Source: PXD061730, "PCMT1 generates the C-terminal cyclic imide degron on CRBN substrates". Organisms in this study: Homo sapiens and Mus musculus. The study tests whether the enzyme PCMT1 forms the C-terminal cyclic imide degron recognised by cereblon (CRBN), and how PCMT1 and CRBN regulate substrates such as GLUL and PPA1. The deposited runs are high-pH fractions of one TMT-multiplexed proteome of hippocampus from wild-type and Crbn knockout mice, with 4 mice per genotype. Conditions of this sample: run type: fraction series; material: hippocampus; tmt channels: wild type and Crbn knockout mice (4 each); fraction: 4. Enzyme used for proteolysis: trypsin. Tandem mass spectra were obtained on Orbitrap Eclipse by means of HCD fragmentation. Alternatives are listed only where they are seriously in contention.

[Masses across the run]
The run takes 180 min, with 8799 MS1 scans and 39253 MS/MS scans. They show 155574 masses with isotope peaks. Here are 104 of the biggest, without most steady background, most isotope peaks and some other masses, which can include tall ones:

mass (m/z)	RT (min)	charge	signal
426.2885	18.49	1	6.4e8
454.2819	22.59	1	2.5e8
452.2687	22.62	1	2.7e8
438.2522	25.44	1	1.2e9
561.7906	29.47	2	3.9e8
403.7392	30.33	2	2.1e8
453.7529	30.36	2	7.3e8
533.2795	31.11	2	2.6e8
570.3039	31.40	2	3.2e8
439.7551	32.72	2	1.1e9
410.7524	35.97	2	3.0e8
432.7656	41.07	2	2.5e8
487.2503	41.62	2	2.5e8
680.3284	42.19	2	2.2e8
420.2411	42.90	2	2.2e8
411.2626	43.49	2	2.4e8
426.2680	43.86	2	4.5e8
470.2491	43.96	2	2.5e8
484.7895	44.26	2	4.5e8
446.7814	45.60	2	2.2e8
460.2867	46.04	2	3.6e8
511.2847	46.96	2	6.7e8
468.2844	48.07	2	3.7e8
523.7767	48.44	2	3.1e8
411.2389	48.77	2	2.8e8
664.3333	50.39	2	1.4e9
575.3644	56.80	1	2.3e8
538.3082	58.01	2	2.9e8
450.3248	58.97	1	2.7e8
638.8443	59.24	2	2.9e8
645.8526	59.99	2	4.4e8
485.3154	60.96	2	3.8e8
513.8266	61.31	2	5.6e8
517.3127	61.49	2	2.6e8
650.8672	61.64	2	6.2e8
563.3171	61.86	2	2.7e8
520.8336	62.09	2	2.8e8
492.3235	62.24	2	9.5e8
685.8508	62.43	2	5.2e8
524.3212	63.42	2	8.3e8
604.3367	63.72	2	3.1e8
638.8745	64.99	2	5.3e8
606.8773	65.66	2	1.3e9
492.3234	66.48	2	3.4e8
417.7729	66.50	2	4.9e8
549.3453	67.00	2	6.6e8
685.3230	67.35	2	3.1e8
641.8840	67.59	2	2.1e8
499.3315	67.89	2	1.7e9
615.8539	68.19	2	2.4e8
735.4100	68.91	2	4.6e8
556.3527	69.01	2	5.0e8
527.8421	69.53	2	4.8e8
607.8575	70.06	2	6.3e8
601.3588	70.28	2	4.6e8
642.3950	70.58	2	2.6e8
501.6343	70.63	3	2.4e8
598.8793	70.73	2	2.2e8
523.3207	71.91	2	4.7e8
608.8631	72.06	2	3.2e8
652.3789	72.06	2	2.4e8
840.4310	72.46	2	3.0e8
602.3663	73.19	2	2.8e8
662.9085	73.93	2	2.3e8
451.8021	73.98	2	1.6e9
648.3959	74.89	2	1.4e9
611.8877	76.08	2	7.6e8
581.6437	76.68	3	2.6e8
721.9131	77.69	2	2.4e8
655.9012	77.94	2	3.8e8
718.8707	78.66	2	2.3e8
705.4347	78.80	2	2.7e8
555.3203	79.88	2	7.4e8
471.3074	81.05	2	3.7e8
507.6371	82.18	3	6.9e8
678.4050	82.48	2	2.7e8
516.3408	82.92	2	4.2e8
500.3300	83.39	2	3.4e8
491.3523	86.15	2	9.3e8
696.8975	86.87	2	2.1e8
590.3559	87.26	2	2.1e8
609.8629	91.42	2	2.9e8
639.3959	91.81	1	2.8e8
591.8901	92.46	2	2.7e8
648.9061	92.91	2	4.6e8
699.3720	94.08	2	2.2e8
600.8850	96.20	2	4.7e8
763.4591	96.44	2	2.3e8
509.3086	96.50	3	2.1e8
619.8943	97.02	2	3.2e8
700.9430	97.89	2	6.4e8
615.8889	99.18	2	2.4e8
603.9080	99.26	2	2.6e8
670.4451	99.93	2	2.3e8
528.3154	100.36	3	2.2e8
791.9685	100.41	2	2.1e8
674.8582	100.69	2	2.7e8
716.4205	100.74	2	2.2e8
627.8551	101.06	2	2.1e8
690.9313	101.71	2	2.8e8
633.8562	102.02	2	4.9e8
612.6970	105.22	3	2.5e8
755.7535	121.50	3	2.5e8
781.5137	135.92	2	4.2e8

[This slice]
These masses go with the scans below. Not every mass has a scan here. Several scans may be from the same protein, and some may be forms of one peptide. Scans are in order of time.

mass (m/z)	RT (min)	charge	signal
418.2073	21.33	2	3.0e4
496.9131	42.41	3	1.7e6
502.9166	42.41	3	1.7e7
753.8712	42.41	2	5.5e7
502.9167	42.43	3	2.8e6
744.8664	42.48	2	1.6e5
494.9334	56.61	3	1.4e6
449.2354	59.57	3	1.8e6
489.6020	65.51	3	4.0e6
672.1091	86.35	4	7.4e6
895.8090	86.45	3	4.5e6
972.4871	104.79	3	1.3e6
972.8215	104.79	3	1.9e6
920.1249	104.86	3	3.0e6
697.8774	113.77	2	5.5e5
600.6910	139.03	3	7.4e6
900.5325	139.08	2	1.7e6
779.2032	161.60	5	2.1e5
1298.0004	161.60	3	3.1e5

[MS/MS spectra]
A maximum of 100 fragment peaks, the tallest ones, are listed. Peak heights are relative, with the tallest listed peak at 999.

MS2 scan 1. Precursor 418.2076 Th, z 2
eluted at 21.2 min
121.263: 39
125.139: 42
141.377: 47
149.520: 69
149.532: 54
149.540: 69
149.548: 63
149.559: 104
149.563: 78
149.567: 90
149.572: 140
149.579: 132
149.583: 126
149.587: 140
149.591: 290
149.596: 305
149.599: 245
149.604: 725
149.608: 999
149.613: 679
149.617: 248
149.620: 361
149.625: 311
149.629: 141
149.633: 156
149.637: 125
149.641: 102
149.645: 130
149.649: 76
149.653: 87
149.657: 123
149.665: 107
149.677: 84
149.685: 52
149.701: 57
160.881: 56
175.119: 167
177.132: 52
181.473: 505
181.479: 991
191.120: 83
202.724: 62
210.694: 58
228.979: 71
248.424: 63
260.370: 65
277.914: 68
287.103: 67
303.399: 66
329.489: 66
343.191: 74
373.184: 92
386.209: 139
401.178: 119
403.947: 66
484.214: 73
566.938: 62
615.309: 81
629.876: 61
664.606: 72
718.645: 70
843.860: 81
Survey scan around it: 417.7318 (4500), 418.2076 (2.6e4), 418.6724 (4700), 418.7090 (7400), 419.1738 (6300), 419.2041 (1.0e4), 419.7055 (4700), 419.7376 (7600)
Matched peaks: none
Best hit: unknown

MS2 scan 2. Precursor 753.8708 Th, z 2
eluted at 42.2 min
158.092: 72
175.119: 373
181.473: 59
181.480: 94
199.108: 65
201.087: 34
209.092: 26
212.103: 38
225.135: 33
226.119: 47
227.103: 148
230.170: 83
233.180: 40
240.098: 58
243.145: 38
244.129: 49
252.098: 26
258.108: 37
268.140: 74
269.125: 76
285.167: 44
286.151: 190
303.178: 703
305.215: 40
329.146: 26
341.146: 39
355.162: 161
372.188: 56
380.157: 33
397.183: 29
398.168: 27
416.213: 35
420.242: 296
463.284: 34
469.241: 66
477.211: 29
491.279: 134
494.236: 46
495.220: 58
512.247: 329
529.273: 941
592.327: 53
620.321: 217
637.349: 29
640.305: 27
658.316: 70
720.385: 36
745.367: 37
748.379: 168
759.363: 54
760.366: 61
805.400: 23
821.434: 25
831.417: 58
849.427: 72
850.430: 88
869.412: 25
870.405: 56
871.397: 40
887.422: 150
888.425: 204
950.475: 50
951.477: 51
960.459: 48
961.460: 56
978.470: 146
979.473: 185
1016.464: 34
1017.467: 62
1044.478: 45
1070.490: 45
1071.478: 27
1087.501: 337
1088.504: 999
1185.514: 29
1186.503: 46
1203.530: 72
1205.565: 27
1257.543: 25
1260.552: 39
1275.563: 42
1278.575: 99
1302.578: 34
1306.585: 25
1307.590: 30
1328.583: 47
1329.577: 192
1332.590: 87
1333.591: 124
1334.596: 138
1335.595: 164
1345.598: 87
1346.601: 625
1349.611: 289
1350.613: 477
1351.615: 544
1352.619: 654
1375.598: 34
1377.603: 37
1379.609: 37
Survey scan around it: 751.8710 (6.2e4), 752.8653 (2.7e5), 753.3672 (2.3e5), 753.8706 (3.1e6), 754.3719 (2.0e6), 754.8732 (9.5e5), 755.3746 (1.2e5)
Matched peaks:
ion	m/z
y_1+	175.119
y_2+	303.178
y_4+	529.273
y_5+	658.316
y_6+	759.363
y_7+	887.422
y_8+	1016.464
y_9+	1087.501
b_1+	420.242
b_2+	491.279
b_3+	620.321
b_4+	748.379
b_5+	849.427
b_6+	978.470
y_1-NH3+	158.092
y_2-H2O+	285.167
y_2-NH3+	286.151
y_4-NH3+	512.247
y_5-H2O+	640.305
y_7-H2O+	869.412
b_5-H2O+	831.417
b_6-H2O+	960.459
a_2+	463.284
a_3+	592.327
a_4+	720.385
a_5+	821.434
a_6+	950.475
int(AEQ)	329.146
int(PEQ)	355.162
whole tag	305.215
a_6+ 13C	951.477
b_6-H2O+ 13C	961.460
Best hit: (tmtpro)-DAEQTEPEQR (0.99)

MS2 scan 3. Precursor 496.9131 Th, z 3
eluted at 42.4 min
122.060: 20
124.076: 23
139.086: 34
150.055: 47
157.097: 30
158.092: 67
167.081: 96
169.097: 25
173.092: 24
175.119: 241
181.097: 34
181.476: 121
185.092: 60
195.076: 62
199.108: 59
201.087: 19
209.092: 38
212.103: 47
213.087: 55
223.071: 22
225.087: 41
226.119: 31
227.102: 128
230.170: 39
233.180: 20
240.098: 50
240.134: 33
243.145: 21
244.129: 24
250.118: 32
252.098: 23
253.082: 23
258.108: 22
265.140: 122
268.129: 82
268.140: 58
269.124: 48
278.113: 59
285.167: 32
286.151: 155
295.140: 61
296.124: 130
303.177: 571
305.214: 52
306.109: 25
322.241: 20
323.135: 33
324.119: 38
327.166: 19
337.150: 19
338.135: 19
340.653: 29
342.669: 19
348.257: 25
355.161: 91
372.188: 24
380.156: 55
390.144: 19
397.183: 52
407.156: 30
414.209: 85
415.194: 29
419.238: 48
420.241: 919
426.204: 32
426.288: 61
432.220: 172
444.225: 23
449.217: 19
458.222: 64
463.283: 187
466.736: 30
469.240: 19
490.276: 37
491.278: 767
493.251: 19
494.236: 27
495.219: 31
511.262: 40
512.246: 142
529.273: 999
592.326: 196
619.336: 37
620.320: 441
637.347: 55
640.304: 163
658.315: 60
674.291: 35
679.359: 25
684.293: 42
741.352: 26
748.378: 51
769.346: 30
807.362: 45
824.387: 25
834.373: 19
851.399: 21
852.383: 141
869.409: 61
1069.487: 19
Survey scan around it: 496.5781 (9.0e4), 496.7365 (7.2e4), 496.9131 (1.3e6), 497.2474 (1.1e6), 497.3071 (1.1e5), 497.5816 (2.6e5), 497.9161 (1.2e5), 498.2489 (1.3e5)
Relative to scan 2, this peptide measures about 18.01 Da lighter. The peaks in common include scan 2's b_1+, b_2+, b_3+, b_4+, y_1+, y_2+, y_4+ and y_5+. Moved by the same mass: scan 2's y_6+ to 741.352, y_7+ to 869.409, y_9+ to 1069.487.
Matched peaks:
ion	m/z
y_1+	175.119
y_2+	303.177
y_3+	432.220
y_4+	529.273
y_4++	265.140
y_5+	658.315
y_6+	741.352
y_7+	869.409
y_9+	1069.487
b_1+	420.241
b_2+	491.278
b_3+	620.320
b_4+	748.378
y_1-NH3+	158.092
y_2-H2O+	285.167
y_2-NH3+	286.151
y_3-H2O+	414.209
y_3-NH3+	415.194
y_4-H2O+	511.262
y_4-NH3+	512.246
y_5-H2O+	640.304
y_7-H2O+	851.399
y_7-NH3+	852.383
y_7-H2O++	426.204
a_2+	463.283
a_3+	592.326
int(AE-CO)	173.092
int(T(-h2o)E-CO)	185.092
int(T(-h2o)E-H2O)	195.076
int(EP-CO)	199.108
int(AE)	201.087
int(EP-H2O)	209.092
int(QT(-h2o))	212.103
int(T(-h2o)E)	213.087
int(EP)	227.102
int(EQ-H2O)	240.098
int(EQ)	258.108
int(PEQ-H2O)	337.150
int(PEQ)	355.161
whole tag	305.214
Best hit: (tmtpro)-DAEQT(-h2o)EPEQR (0.85)

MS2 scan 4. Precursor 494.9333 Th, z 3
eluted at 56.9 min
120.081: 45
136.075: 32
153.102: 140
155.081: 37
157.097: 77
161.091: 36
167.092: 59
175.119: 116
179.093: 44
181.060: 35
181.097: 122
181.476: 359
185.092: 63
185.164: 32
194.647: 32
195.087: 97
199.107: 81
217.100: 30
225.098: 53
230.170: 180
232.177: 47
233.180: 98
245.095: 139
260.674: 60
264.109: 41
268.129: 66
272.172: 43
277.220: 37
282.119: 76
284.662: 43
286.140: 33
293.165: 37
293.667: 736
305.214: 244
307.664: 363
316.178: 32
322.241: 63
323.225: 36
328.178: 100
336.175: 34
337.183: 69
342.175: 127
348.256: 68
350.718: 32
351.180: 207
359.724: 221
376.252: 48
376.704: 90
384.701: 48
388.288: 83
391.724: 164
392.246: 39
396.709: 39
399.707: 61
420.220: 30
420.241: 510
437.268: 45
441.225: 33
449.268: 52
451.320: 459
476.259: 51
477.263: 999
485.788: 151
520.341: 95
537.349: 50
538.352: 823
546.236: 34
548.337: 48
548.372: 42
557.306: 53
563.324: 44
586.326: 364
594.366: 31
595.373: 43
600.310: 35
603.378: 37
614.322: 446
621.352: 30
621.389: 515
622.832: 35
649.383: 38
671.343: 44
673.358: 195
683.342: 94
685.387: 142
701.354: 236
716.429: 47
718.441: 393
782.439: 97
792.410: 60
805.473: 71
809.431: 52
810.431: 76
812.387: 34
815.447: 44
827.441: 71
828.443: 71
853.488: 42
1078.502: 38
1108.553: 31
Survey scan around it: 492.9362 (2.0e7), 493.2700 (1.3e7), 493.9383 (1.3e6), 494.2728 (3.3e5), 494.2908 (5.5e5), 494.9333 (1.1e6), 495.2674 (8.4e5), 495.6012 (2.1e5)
Matched peaks:
ion	m/z
y_1+	451.320
y_2+	538.352
y_3+	685.387
y_4+	782.439
y_4++	391.724
b_1+	420.241
b_2+	477.263
b_3+	614.322
b_3++	307.664
b_4+	701.354
b_4++	351.180
b_5++	399.707
y_2-H2O+	520.341
y_2-H2O++	260.674
y_3-CH4SO+	621.389
y_4-CH4SO+	718.441
y_4-CH4SO++	359.724
y_5-CH4SO+	805.473
b_4-H2O+	683.342
b_4-H2O++	342.175
a_1+	392.246
a_2+	449.268
a_3+	586.326
a_4+	673.358
int(SP-CO)	157.097
int(GH-CO)	167.092
int(SP)	185.092
int(GH)	195.087
int(PM(ox)-CO)	217.100
int(HS)	225.098
int(PM(ox))	245.095
int(GHS-H2O)	264.109
int(GHS)	282.119
whole tag	305.214
Best hit: (tmtpro)-DGHSPM(ox)SK(tmtpro) (0.99)

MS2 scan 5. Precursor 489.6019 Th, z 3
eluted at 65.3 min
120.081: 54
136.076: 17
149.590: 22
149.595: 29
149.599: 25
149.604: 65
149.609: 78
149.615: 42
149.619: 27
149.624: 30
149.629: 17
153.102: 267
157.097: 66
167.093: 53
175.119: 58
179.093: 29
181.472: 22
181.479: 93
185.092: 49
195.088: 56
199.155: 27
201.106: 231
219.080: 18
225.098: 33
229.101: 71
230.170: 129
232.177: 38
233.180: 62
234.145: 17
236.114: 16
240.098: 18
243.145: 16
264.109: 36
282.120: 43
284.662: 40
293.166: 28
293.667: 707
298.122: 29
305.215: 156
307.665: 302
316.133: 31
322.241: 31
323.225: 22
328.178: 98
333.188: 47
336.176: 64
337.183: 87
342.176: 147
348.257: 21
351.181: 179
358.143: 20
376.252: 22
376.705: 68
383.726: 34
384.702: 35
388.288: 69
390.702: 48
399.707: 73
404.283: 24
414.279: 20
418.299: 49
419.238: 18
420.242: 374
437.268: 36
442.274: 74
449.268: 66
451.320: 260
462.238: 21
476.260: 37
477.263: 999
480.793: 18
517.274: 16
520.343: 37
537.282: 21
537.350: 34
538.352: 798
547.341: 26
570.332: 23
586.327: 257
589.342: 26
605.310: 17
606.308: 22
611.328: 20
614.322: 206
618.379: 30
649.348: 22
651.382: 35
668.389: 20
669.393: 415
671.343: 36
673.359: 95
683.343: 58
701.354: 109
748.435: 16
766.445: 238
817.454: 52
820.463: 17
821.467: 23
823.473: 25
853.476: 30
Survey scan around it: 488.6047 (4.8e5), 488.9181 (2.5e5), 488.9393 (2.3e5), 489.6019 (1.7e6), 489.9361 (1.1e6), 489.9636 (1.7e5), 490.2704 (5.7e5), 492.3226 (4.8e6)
Relative to scan 4, the neutral mass is about 15.99 Da lighter. The peaks in common include that scan's b_2+, b_3+, b_3++, b_4+, b_4++, b_5++, y_1+ and y_2+. Shifted by that mass, divided by the ion's charge: that scan's y_3+ to 669.393, y_4+ to 766.445, y_4++ to 383.726.
Matched peaks:
ion	m/z
y_1+	451.320
y_2+	538.352
y_3+	669.393
y_4+	766.445
y_4++	383.726
y_5+	853.476
b_1+	420.242
b_2+	477.263
b_3+	614.322
b_3++	307.665
b_4+	701.354
b_4++	351.181
b_5++	399.707
y_2-H2O+	520.343
y_3-H2O+	651.382
y_4-H2O+	748.435
b_4-H2O+	683.343
b_4-H2O++	342.176
b_5-H2O++	390.702
a_2+	449.268
a_3+	586.327
a_4+	673.359
int(SP-CO)	157.097
int(GH-CO)	167.093
int(SP)	185.092
int(GH)	195.088
int(PM-CO)	201.106
int(MS)	219.080
int(HS)	225.098
int(PM)	229.101
int(GHS-H2O)	264.109
int(GHS)	282.120
int(SPM-H2O)	298.122
int(SPM)	316.133
whole tag	305.215
Best hit: (tmtpro)-DGHSPMSK(tmtpro) (0.99)

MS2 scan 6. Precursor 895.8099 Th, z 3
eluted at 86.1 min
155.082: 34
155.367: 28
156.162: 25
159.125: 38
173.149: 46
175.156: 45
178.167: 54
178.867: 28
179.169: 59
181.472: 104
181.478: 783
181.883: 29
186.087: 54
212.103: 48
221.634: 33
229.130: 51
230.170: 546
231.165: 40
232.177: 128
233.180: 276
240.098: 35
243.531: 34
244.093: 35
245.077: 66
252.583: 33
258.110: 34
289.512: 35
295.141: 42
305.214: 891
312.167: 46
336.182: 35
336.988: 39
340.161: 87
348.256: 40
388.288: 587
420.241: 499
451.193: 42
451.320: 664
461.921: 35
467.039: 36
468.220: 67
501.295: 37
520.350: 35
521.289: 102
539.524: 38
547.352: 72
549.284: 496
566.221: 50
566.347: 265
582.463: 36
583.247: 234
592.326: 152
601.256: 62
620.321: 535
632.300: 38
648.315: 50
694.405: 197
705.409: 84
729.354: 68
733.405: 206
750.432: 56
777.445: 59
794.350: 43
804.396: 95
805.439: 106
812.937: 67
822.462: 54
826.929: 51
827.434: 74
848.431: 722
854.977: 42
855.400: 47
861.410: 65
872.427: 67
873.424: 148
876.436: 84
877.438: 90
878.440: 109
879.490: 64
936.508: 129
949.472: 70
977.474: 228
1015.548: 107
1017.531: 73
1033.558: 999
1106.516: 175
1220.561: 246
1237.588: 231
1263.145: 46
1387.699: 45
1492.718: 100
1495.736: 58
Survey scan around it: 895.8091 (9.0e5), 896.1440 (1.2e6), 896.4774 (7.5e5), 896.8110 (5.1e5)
Matched peaks:
ion	m/z
y_1+	451.320
y_2+	566.347
y_3+	694.405
y_4+	822.462
y_5+	879.490
y_6+	936.508
y_7+	1033.558
y_10++	854.977
b_1+	420.241
b_2+	549.284
b_3+	620.321
b_4+	733.405
b_5+	848.431
b_6+	977.474
b_7+	1106.516
b_8+	1220.561
b_9++	826.929
y_4-NH3+	805.439
y_7-H2O+	1015.548
a_2+	521.289
a_3+	592.326
a_4+	705.409
int(PG)	155.082
int(GQ)	186.087
int(PGG)	212.103
int(EN)	244.093
int(DE)	245.077
int(PGGQ)	340.161
int(PGGQQ)	468.220
int(NK(tmtpro))	547.352
int(PGGQQD)	583.247
whole tag	305.214
b_9++ 13C	827.434
Best hit: (tmtpro)-DEALDEENK(tmtpro)PGGQQDK(tmtpro) (0.99)

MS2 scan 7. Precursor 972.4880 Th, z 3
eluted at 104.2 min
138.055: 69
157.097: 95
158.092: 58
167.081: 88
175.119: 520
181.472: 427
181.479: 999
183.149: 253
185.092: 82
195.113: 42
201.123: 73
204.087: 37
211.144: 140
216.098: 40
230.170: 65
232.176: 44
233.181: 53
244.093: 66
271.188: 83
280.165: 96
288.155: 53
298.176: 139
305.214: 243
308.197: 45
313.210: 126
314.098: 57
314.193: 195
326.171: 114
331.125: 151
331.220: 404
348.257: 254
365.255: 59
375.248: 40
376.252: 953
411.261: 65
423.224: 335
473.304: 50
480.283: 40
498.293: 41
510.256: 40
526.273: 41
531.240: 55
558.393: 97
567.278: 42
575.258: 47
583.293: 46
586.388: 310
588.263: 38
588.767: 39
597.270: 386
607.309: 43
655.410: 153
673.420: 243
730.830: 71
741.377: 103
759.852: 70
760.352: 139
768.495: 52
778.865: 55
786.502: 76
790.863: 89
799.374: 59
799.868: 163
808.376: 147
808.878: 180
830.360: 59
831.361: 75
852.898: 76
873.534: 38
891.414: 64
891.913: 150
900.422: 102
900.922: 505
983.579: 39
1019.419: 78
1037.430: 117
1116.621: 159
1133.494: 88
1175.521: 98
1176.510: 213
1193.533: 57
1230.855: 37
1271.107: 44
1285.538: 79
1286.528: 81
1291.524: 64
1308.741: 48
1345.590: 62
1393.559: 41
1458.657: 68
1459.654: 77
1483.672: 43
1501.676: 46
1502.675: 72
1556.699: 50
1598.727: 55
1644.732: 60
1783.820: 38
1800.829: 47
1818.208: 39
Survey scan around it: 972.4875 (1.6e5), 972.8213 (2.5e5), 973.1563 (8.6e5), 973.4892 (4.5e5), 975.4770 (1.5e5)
Matched peaks:
ion	m/z
y_1+	175.119
y_2+	331.220
y_6+	760.352
y_11+	1193.533
y_11++	597.270
y_14++	759.852
y_15++	808.376
y_17++	900.422
b_1+	376.252
b_2+	473.304
b_3+	586.388
b_4+	673.420
b_5+	786.502
b_6+	873.534
b_8+	1116.621
y_1-NH3+	158.092
y_2-H2O+	313.210
y_2-NH3+	314.193
y_4-NH3+	526.273
y_5-NH3+	583.293
y_7-NH3+	830.360
y_11-H2O+	1175.521
y_11-NH3+	1176.510
y_11-H2O++	588.263
y_12-NH3+	1291.524
y_14-NH3+	1501.676
y_15-NH3+	1598.727
y_15-H2O++	799.374
y_15-NH3++	799.868
y_17-H2O++	891.414
y_17-NH3++	891.913
b_4-H2O+	655.410
b_5-H2O+	768.495
b_7-H2O+	983.579
a_1+	348.257
a_3+	558.393
int(PS-CO)	157.097
int(PS-H2O)	167.081
int(PI-CO)	183.149
int(PS)	185.092
int(PP)	195.113
int(IS)	201.123
int(PI)	211.144
int(SQ)	216.098
int(QD)	244.093
int(PIS-H2O)	280.165
int(SLS)	288.155
int(PIS)	298.176
int(PPL)	308.197
int(PLN(deam))	326.171
int(SQD)	331.125
int(PISL)	411.261
int(PPLN(deam))	423.224
int(PISLS)	498.293
int(PPLN(deam)GS)	567.278
int(PSPPLN(deam))	607.309
whole tag	305.214
y_11-H2O++ 13C	588.767
y_15++ 13C	808.878
y_14-NH3+ 13C	1502.675
Best hit: (tmtpro)-APISLSQDPSPPLN(deam)GSTTSC(cam)GPDRR (0.99)

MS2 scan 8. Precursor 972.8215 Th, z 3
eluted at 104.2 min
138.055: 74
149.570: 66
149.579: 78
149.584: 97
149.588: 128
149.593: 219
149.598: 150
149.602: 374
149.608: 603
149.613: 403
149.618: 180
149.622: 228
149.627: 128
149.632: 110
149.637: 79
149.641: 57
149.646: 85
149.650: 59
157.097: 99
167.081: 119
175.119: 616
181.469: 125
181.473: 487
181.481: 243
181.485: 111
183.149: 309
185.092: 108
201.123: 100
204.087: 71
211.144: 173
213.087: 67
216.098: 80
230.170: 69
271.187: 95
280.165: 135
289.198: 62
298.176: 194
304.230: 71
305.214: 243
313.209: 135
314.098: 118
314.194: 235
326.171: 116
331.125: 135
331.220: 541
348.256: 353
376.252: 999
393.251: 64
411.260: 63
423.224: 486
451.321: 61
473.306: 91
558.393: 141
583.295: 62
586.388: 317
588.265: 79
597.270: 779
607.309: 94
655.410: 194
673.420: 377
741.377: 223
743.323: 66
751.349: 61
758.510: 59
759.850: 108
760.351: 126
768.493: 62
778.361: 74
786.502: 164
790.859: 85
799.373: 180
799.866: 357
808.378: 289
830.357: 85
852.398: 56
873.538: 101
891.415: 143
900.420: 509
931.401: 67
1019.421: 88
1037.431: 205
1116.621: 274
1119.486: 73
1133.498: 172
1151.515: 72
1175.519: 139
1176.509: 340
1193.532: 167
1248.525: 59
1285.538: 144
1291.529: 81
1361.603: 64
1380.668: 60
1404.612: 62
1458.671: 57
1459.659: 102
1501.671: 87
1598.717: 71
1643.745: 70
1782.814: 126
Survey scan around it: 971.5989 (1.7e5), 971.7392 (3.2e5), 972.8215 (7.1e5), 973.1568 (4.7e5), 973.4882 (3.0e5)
Matched peaks:
ion	m/z
y_1+	175.119
y_2+	331.220
y_6+	760.351
y_11+	1193.532
y_11++	597.270
y_14++	759.850
y_15++	808.378
y_17++	900.420
b_1+	376.252
b_2+	473.306
b_3+	586.388
b_4+	673.420
b_5+	786.502
b_6+	873.538
b_8+	1116.621
y_2-H2O+	313.209
y_2-NH3+	314.194
y_5-NH3+	583.295
y_6-NH3+	743.323
y_7-NH3+	830.357
y_8-NH3+	931.401
y_10-NH3+	1119.486
y_11-H2O+	1175.519
y_11-NH3+	1176.509
y_11-H2O++	588.265
y_12-NH3+	1291.529
y_13-NH3+	1404.612
y_14-NH3+	1501.671
y_15-NH3+	1598.717
y_15-H2O++	799.373
y_15-NH3++	799.866
y_17-NH3+	1782.814
y_17-H2O++	891.415
b_4-H2O+	655.410
b_5-H2O+	768.493
a_1+	348.256
a_3+	558.393
a_5+	758.510
int(PS-CO)	157.097
int(PS-H2O)	167.081
int(PI-CO)	183.149
int(PS)	185.092
int(IS)	201.123
int(PI)	211.144
int(DP)	213.087
int(SQ)	216.098
int(PIS-H2O)	280.165
int(PIS)	298.176
int(PLN(deam))	326.171
int(SQD)	331.125
int(PISL)	411.260
int(PPLN(deam))	423.224
int(PSPPLN(deam))	607.309
whole tag	305.214
Best hit: (tmtpro)-APISLSQDPSPPLN(deam)GSTTSC(cam)GPDRR isolated at M+1 (0.90)

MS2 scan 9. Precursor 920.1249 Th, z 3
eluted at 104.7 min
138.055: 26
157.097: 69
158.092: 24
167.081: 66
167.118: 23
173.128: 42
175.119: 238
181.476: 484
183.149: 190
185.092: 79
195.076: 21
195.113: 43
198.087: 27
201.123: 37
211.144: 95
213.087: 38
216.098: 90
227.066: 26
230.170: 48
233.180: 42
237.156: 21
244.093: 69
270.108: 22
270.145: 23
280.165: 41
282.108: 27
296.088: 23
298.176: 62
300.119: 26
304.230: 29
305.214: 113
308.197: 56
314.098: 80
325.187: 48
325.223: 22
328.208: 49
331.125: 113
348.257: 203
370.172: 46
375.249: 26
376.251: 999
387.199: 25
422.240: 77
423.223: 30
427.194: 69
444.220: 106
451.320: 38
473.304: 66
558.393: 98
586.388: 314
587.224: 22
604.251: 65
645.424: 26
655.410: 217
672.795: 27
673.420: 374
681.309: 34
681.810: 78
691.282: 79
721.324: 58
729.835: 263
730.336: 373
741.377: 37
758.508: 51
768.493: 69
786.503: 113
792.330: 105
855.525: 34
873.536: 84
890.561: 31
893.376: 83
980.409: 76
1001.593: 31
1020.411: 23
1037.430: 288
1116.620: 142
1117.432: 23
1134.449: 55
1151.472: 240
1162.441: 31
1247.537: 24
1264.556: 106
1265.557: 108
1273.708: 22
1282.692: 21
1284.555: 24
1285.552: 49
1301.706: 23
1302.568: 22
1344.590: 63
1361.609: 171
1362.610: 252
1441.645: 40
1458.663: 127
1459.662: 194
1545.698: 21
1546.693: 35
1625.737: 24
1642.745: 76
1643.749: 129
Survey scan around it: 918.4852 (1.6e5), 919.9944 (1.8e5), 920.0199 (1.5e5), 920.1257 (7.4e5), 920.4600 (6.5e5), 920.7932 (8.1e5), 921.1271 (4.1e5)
Relative to scan 7, this peptide measures about 157.09 Da lighter. Shared peaks include that scan's b_1+, b_2+, b_3+, b_4+, b_5+, b_6+, b_8+ and y_1+. Moved by the same mass, divided by the ion's charge: that scan's y_14++ to 681.309 (y_13++ here), y_15++ to 729.835 (y_14++ here).
Matched peaks:
ion	m/z
y_1+	175.119
y_3+	387.199
y_4+	444.220
y_5+	604.251
y_6+	691.282
y_7+	792.330
y_8+	893.376
y_9+	980.409
y_10+	1037.430
y_11+	1151.472
y_12+	1264.556
y_13+	1361.609
y_13++	681.309
y_14+	1458.663
y_14++	729.835
y_15+	1545.698
y_16+	1642.745
b_1+	376.251
b_2+	473.304
b_3+	586.388
b_4+	673.420
b_5+	786.503
b_6+	873.536
b_7+	1001.593
b_8+	1116.620
y_1-NH3+	158.092
y_3-NH3+	370.172
y_4-NH3+	427.194
y_5-NH3+	587.224
y_10-NH3+	1020.411
y_11-NH3+	1134.449
y_12-NH3+	1247.537
y_13-NH3+	1344.590
y_13-NH3++	672.795
y_14-NH3+	1441.645
y_14-NH3++	721.324
b_4-H2O+	655.410
b_5-H2O+	768.493
b_6-H2O+	855.525
b_10-H2O+	1282.692
a_1+	348.257
a_3+	558.393
a_4+	645.424
a_5+	758.508
int(PS-CO)	157.097
int(PS-H2O)	167.081
int(PP-CO)	167.118
int(IS-CO)	173.128
int(PI-CO)	183.149
int(PS)	185.092
int(PP)	195.113
int(SQ-H2O)	198.087
int(IS)	201.123
int(PI)	211.144
int(DP)	213.087
int(SQ)	216.098
int(QD)	244.093
int(GPD)	270.108
int(PIS-H2O)	280.165
int(DPS-H2O)	282.108
int(PIS)	298.176
int(DPS)	300.119
int(PPL)	308.197
int(PLN)	325.187
int(SQD)	331.125
int(PPLN)	422.240
whole tag	305.214
y_14++ 13C	730.336
y_12+ 13C	1265.557
y_13+ 13C	1362.610
y_14+ 13C	1459.662
y_15+ 13C	1546.693
y_16+ 13C	1643.749
Best hit: (tmtpro)-APISLSQDPSPPLNGSTTSC(cam)GPDR (0.99)

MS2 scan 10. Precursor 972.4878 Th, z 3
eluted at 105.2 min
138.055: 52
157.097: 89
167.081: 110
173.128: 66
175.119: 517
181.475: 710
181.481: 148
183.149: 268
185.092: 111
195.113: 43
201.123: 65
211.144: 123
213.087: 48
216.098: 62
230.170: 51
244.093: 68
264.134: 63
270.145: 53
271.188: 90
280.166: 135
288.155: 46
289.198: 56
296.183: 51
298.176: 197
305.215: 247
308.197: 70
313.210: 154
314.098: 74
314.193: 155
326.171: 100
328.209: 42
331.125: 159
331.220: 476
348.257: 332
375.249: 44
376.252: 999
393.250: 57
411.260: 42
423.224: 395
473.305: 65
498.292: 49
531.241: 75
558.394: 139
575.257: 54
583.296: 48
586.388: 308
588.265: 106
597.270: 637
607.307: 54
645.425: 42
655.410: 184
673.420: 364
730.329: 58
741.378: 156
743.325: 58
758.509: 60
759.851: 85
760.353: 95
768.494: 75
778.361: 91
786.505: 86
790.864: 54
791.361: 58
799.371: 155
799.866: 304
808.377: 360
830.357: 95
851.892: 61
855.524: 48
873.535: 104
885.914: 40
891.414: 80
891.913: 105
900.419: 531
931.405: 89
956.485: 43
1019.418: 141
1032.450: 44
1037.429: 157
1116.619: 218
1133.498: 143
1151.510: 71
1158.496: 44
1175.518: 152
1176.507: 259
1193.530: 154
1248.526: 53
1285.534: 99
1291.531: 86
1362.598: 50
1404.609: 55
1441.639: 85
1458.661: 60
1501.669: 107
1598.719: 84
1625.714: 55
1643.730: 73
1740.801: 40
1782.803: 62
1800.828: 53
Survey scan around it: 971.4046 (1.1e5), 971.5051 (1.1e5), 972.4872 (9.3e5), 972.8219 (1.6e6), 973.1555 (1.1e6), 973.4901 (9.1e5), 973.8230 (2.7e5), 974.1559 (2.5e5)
The same precursor as scan 7. The peaks in common include scan 7's y_1+, y_2+, y_6+, y_11+, y_11++, y_14++, y_15++ and y_17++.
Matched peaks:
ion	m/z
y_1+	175.119
y_2+	331.220
y_6+	760.353
y_11+	1193.530
y_11++	597.270
y_14++	759.851
y_15++	808.377
y_16++	851.892
y_17++	900.419
b_1+	376.252
b_2+	473.305
b_3+	586.388
b_4+	673.420
b_5+	786.505
b_6+	873.535
b_8+	1116.619
y_2-H2O+	313.210
y_2-NH3+	314.193
y_5-NH3+	583.296
y_6-NH3+	743.325
y_7-NH3+	830.357
y_8-NH3+	931.405
y_9-NH3+	1032.450
y_11-H2O+	1175.518
y_11-NH3+	1176.507
y_11-H2O++	588.265
y_12-NH3+	1291.531
y_13-NH3+	1404.609
y_14-NH3+	1501.669
y_15-NH3+	1598.719
y_15-H2O++	799.371
y_15-NH3++	799.866
y_17-NH3+	1782.803
y_17-H2O++	891.414
y_17-NH3++	891.913
b_4-H2O+	655.410
b_5-H2O+	768.494
b_6-H2O+	855.524
a_1+	348.257
a_3+	558.394
a_4+	645.425
a_5+	758.509
int(PS-CO)	157.097
int(PS-H2O)	167.081
int(IS-CO)	173.128
int(PI-CO)	183.149
int(PS)	185.092
int(PP)	195.113
int(IS)	201.123
int(PI)	211.144
int(DP)	213.087
int(SQ)	216.098
int(QD)	244.093
int(SLS-H2O)	270.145
int(PIS-H2O)	280.166
int(SLS)	288.155
int(PIS)	298.176
int(PPL)	308.197
int(PLN(deam))	326.171
int(SQD)	331.125
int(PISL)	411.260
int(PPLN(deam))	423.224
int(PISLS)	498.292
int(PSPPLN(deam))	607.307
whole tag	305.215
Best hit: (tmtpro)-APISLSQDPSPPLN(deam)GSTTSC(cam)GPDRR (0.99)

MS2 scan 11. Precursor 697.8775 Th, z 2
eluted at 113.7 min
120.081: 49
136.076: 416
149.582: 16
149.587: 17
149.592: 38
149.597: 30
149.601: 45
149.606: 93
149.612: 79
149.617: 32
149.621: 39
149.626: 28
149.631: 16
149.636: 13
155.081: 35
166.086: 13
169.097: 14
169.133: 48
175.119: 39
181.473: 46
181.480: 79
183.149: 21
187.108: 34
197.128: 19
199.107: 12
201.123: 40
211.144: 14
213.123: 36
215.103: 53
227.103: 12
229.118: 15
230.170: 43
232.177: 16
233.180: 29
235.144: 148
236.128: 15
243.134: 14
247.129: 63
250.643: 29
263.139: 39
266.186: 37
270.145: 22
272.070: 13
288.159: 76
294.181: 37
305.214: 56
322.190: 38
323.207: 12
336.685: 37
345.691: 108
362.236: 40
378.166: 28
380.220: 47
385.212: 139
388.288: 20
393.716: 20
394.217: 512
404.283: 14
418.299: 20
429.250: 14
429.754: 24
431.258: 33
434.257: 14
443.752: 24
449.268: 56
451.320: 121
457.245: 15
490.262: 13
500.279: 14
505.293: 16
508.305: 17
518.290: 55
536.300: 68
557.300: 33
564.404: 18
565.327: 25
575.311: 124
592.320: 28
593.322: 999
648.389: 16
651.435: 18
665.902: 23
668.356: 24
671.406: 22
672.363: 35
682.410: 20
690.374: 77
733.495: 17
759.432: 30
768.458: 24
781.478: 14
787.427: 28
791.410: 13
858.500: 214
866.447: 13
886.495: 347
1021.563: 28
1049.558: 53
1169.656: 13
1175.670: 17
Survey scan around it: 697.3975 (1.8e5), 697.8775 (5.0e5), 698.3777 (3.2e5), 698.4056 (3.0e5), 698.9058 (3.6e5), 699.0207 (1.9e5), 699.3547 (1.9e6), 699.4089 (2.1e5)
Matched peaks:
ion	m/z
y_2+	247.129
b_1+	362.236
b_2+	449.268
b_3+	536.300
b_4+	593.322
b_5+	690.374
b_6+	787.427
b_7+	886.495
b_8+	1049.558
y_2-H2O+	229.118
b_2-H2O+	431.258
b_3-H2O+	518.290
b_4-H2O+	575.311
b_5-H2O+	672.363
a_3+	508.305
a_4+	565.327
a_6+	759.432
a_7+	858.500
a_8+	1021.563
int(GP)	155.081
int(PV-CO)	169.133
int(VD-CO)	187.108
int(PV)	197.128
int(VD)	215.103
int(VY-CO)	235.144
int(VY)	263.139
int(PPV)	294.181
int(YVD)	378.166
int(PPVY)	457.245
Imm-Y	136.076
whole tag	305.214
Best hit: (tmtpro)-GSSGPPVYVDL (0.99)

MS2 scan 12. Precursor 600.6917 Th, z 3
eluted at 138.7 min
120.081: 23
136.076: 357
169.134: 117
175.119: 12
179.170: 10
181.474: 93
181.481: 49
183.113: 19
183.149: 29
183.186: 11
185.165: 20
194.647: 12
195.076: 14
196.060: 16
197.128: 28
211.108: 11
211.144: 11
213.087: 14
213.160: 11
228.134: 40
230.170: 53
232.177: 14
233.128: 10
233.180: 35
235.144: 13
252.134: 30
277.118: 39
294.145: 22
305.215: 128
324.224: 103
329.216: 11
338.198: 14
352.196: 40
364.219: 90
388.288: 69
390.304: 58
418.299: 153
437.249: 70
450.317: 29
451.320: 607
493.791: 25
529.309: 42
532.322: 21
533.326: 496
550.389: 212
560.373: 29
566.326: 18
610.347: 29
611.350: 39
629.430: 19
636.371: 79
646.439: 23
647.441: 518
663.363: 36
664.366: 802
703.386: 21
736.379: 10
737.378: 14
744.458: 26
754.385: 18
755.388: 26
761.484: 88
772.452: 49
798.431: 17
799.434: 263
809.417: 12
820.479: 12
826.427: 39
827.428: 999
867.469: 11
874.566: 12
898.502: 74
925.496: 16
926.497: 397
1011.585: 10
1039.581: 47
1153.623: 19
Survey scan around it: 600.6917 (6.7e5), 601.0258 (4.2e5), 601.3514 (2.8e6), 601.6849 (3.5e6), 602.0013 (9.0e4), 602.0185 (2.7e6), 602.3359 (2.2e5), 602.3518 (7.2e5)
Matched peaks:
ion	m/z
y_1+	451.320
y_2+	550.389
y_3+	647.441
y_3++	324.224
y_4+	761.484
y_5+	874.566
b_1+	418.299
b_2+	533.326
b_3+	664.366
b_4+	827.428
b_5+	926.497
b_6+	1039.581
b_7+	1153.623
y_3-H2O+	629.430
y_4-NH3+	744.458
b_4-H2O+	809.417
a_1+	390.304
a_3+	636.371
a_4+	799.434
a_5+	898.502
a_6+	1011.585
int(PV-CO)	169.134
int(VL-CO)	185.165
int(PV)	197.128
int(VL)	213.160
int(LN)	228.134
Imm-Y	136.076
whole tag	305.215
Best hit: (tmtpro)-LDMYVLNPVK(tmtpro) (0.99)

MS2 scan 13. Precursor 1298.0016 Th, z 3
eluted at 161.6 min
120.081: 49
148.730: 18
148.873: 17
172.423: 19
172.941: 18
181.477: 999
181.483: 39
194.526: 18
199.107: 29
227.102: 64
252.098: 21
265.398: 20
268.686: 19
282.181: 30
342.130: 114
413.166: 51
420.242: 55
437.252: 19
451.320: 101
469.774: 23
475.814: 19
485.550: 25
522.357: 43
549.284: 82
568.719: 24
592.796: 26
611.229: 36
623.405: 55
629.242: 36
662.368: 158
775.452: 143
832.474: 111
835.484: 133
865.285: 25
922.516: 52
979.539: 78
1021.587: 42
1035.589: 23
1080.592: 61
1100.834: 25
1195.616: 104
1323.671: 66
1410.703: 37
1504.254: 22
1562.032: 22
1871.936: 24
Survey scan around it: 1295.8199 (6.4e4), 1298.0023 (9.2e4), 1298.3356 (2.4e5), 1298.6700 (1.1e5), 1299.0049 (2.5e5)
Matched peaks:
ion	m/z
y_1+	451.320
y_2+	522.357
y_3+	623.405
y_5+	835.484
y_6+	922.516
y_7+	1021.587
b_1+	420.242
b_2+	549.284
b_3+	662.368
b_4+	775.452
b_5+	832.474
b_6+	979.539
b_7+	1080.592
b_8+	1195.616
b_9+	1323.671
b_10+	1410.703
int(PE-CO)	199.107
int(PE)	227.102
int(PED)	342.130
int(PEDA)	413.166
int(PEDAES)	629.242
Imm-F	120.081
Best hit: (tmtpro)-DELLGFTDQSFSPEDAESLSVLSVVSPDTAK(tmtpro) (0.99)

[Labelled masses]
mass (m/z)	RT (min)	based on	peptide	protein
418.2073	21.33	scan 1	no label	-
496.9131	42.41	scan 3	(tmtpro)-DAEQT(-h2o)EPEQR	Map1a
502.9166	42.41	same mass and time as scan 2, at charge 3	(tmtpro)-DAEQTEPEQR	Map1a
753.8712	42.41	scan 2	(tmtpro)-DAEQTEPEQR	Map1a
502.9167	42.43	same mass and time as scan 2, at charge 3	(tmtpro)-DAEQTEPEQR	Map1a
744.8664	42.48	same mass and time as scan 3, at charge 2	(tmtpro)-DAEQT(-h2o)EPEQR	Map1a
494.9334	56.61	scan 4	(tmtpro)-DGHSPM(ox)SK(tmtpro)	Map1a
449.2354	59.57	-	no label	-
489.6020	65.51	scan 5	(tmtpro)-DGHSPMSK(tmtpro)	Map1a
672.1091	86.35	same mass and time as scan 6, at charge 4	(tmtpro)-DEALDEENK(tmtpro)PGGQQDK(tmtpro)	Map1a
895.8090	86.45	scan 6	(tmtpro)-DEALDEENK(tmtpro)PGGQQDK(tmtpro)	Map1a
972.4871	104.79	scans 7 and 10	(tmtpro)-APISLSQDPSPPLN(deam)GSTTSC(cam)GPDRR	Map1a
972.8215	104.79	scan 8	(tmtpro)-APISLSQDPSPPLN(deam)GSTTSC(cam)GPDRR isolated at M+1	Map1a
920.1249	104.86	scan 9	(tmtpro)-APISLSQDPSPPLNGSTTSC(cam)GPDR	Map1a
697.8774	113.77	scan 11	(tmtpro)-GSSGPPVYVDL	Map1a
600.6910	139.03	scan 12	(tmtpro)-LDMYVLNPVK(tmtpro)	Map1a
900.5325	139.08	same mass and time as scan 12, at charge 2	(tmtpro)-LDMYVLNPVK(tmtpro)	Map1a
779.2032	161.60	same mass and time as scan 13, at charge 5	(tmtpro)-DELLGFTDQSFSPEDAESLSVLSVVSPDTAK(tmtpro)	Map1a
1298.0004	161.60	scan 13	(tmtpro)-DELLGFTDQSFSPEDAESLSVLSVVSPDTAK(tmtpro)	Map1a

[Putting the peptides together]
- Scans 2, 3, 4, 5, 6, 7, 8, 9, 10, 11, 12 and 13: 8 peptides of Microtubule-associated protein 1A (Map1a, Q9QYR6). These scans cover residues 198-207, 1122-1152, 1376-1391, 1916-1925, 2039-2063, 2634-2641 and 2658-2668 of its 2776 residues.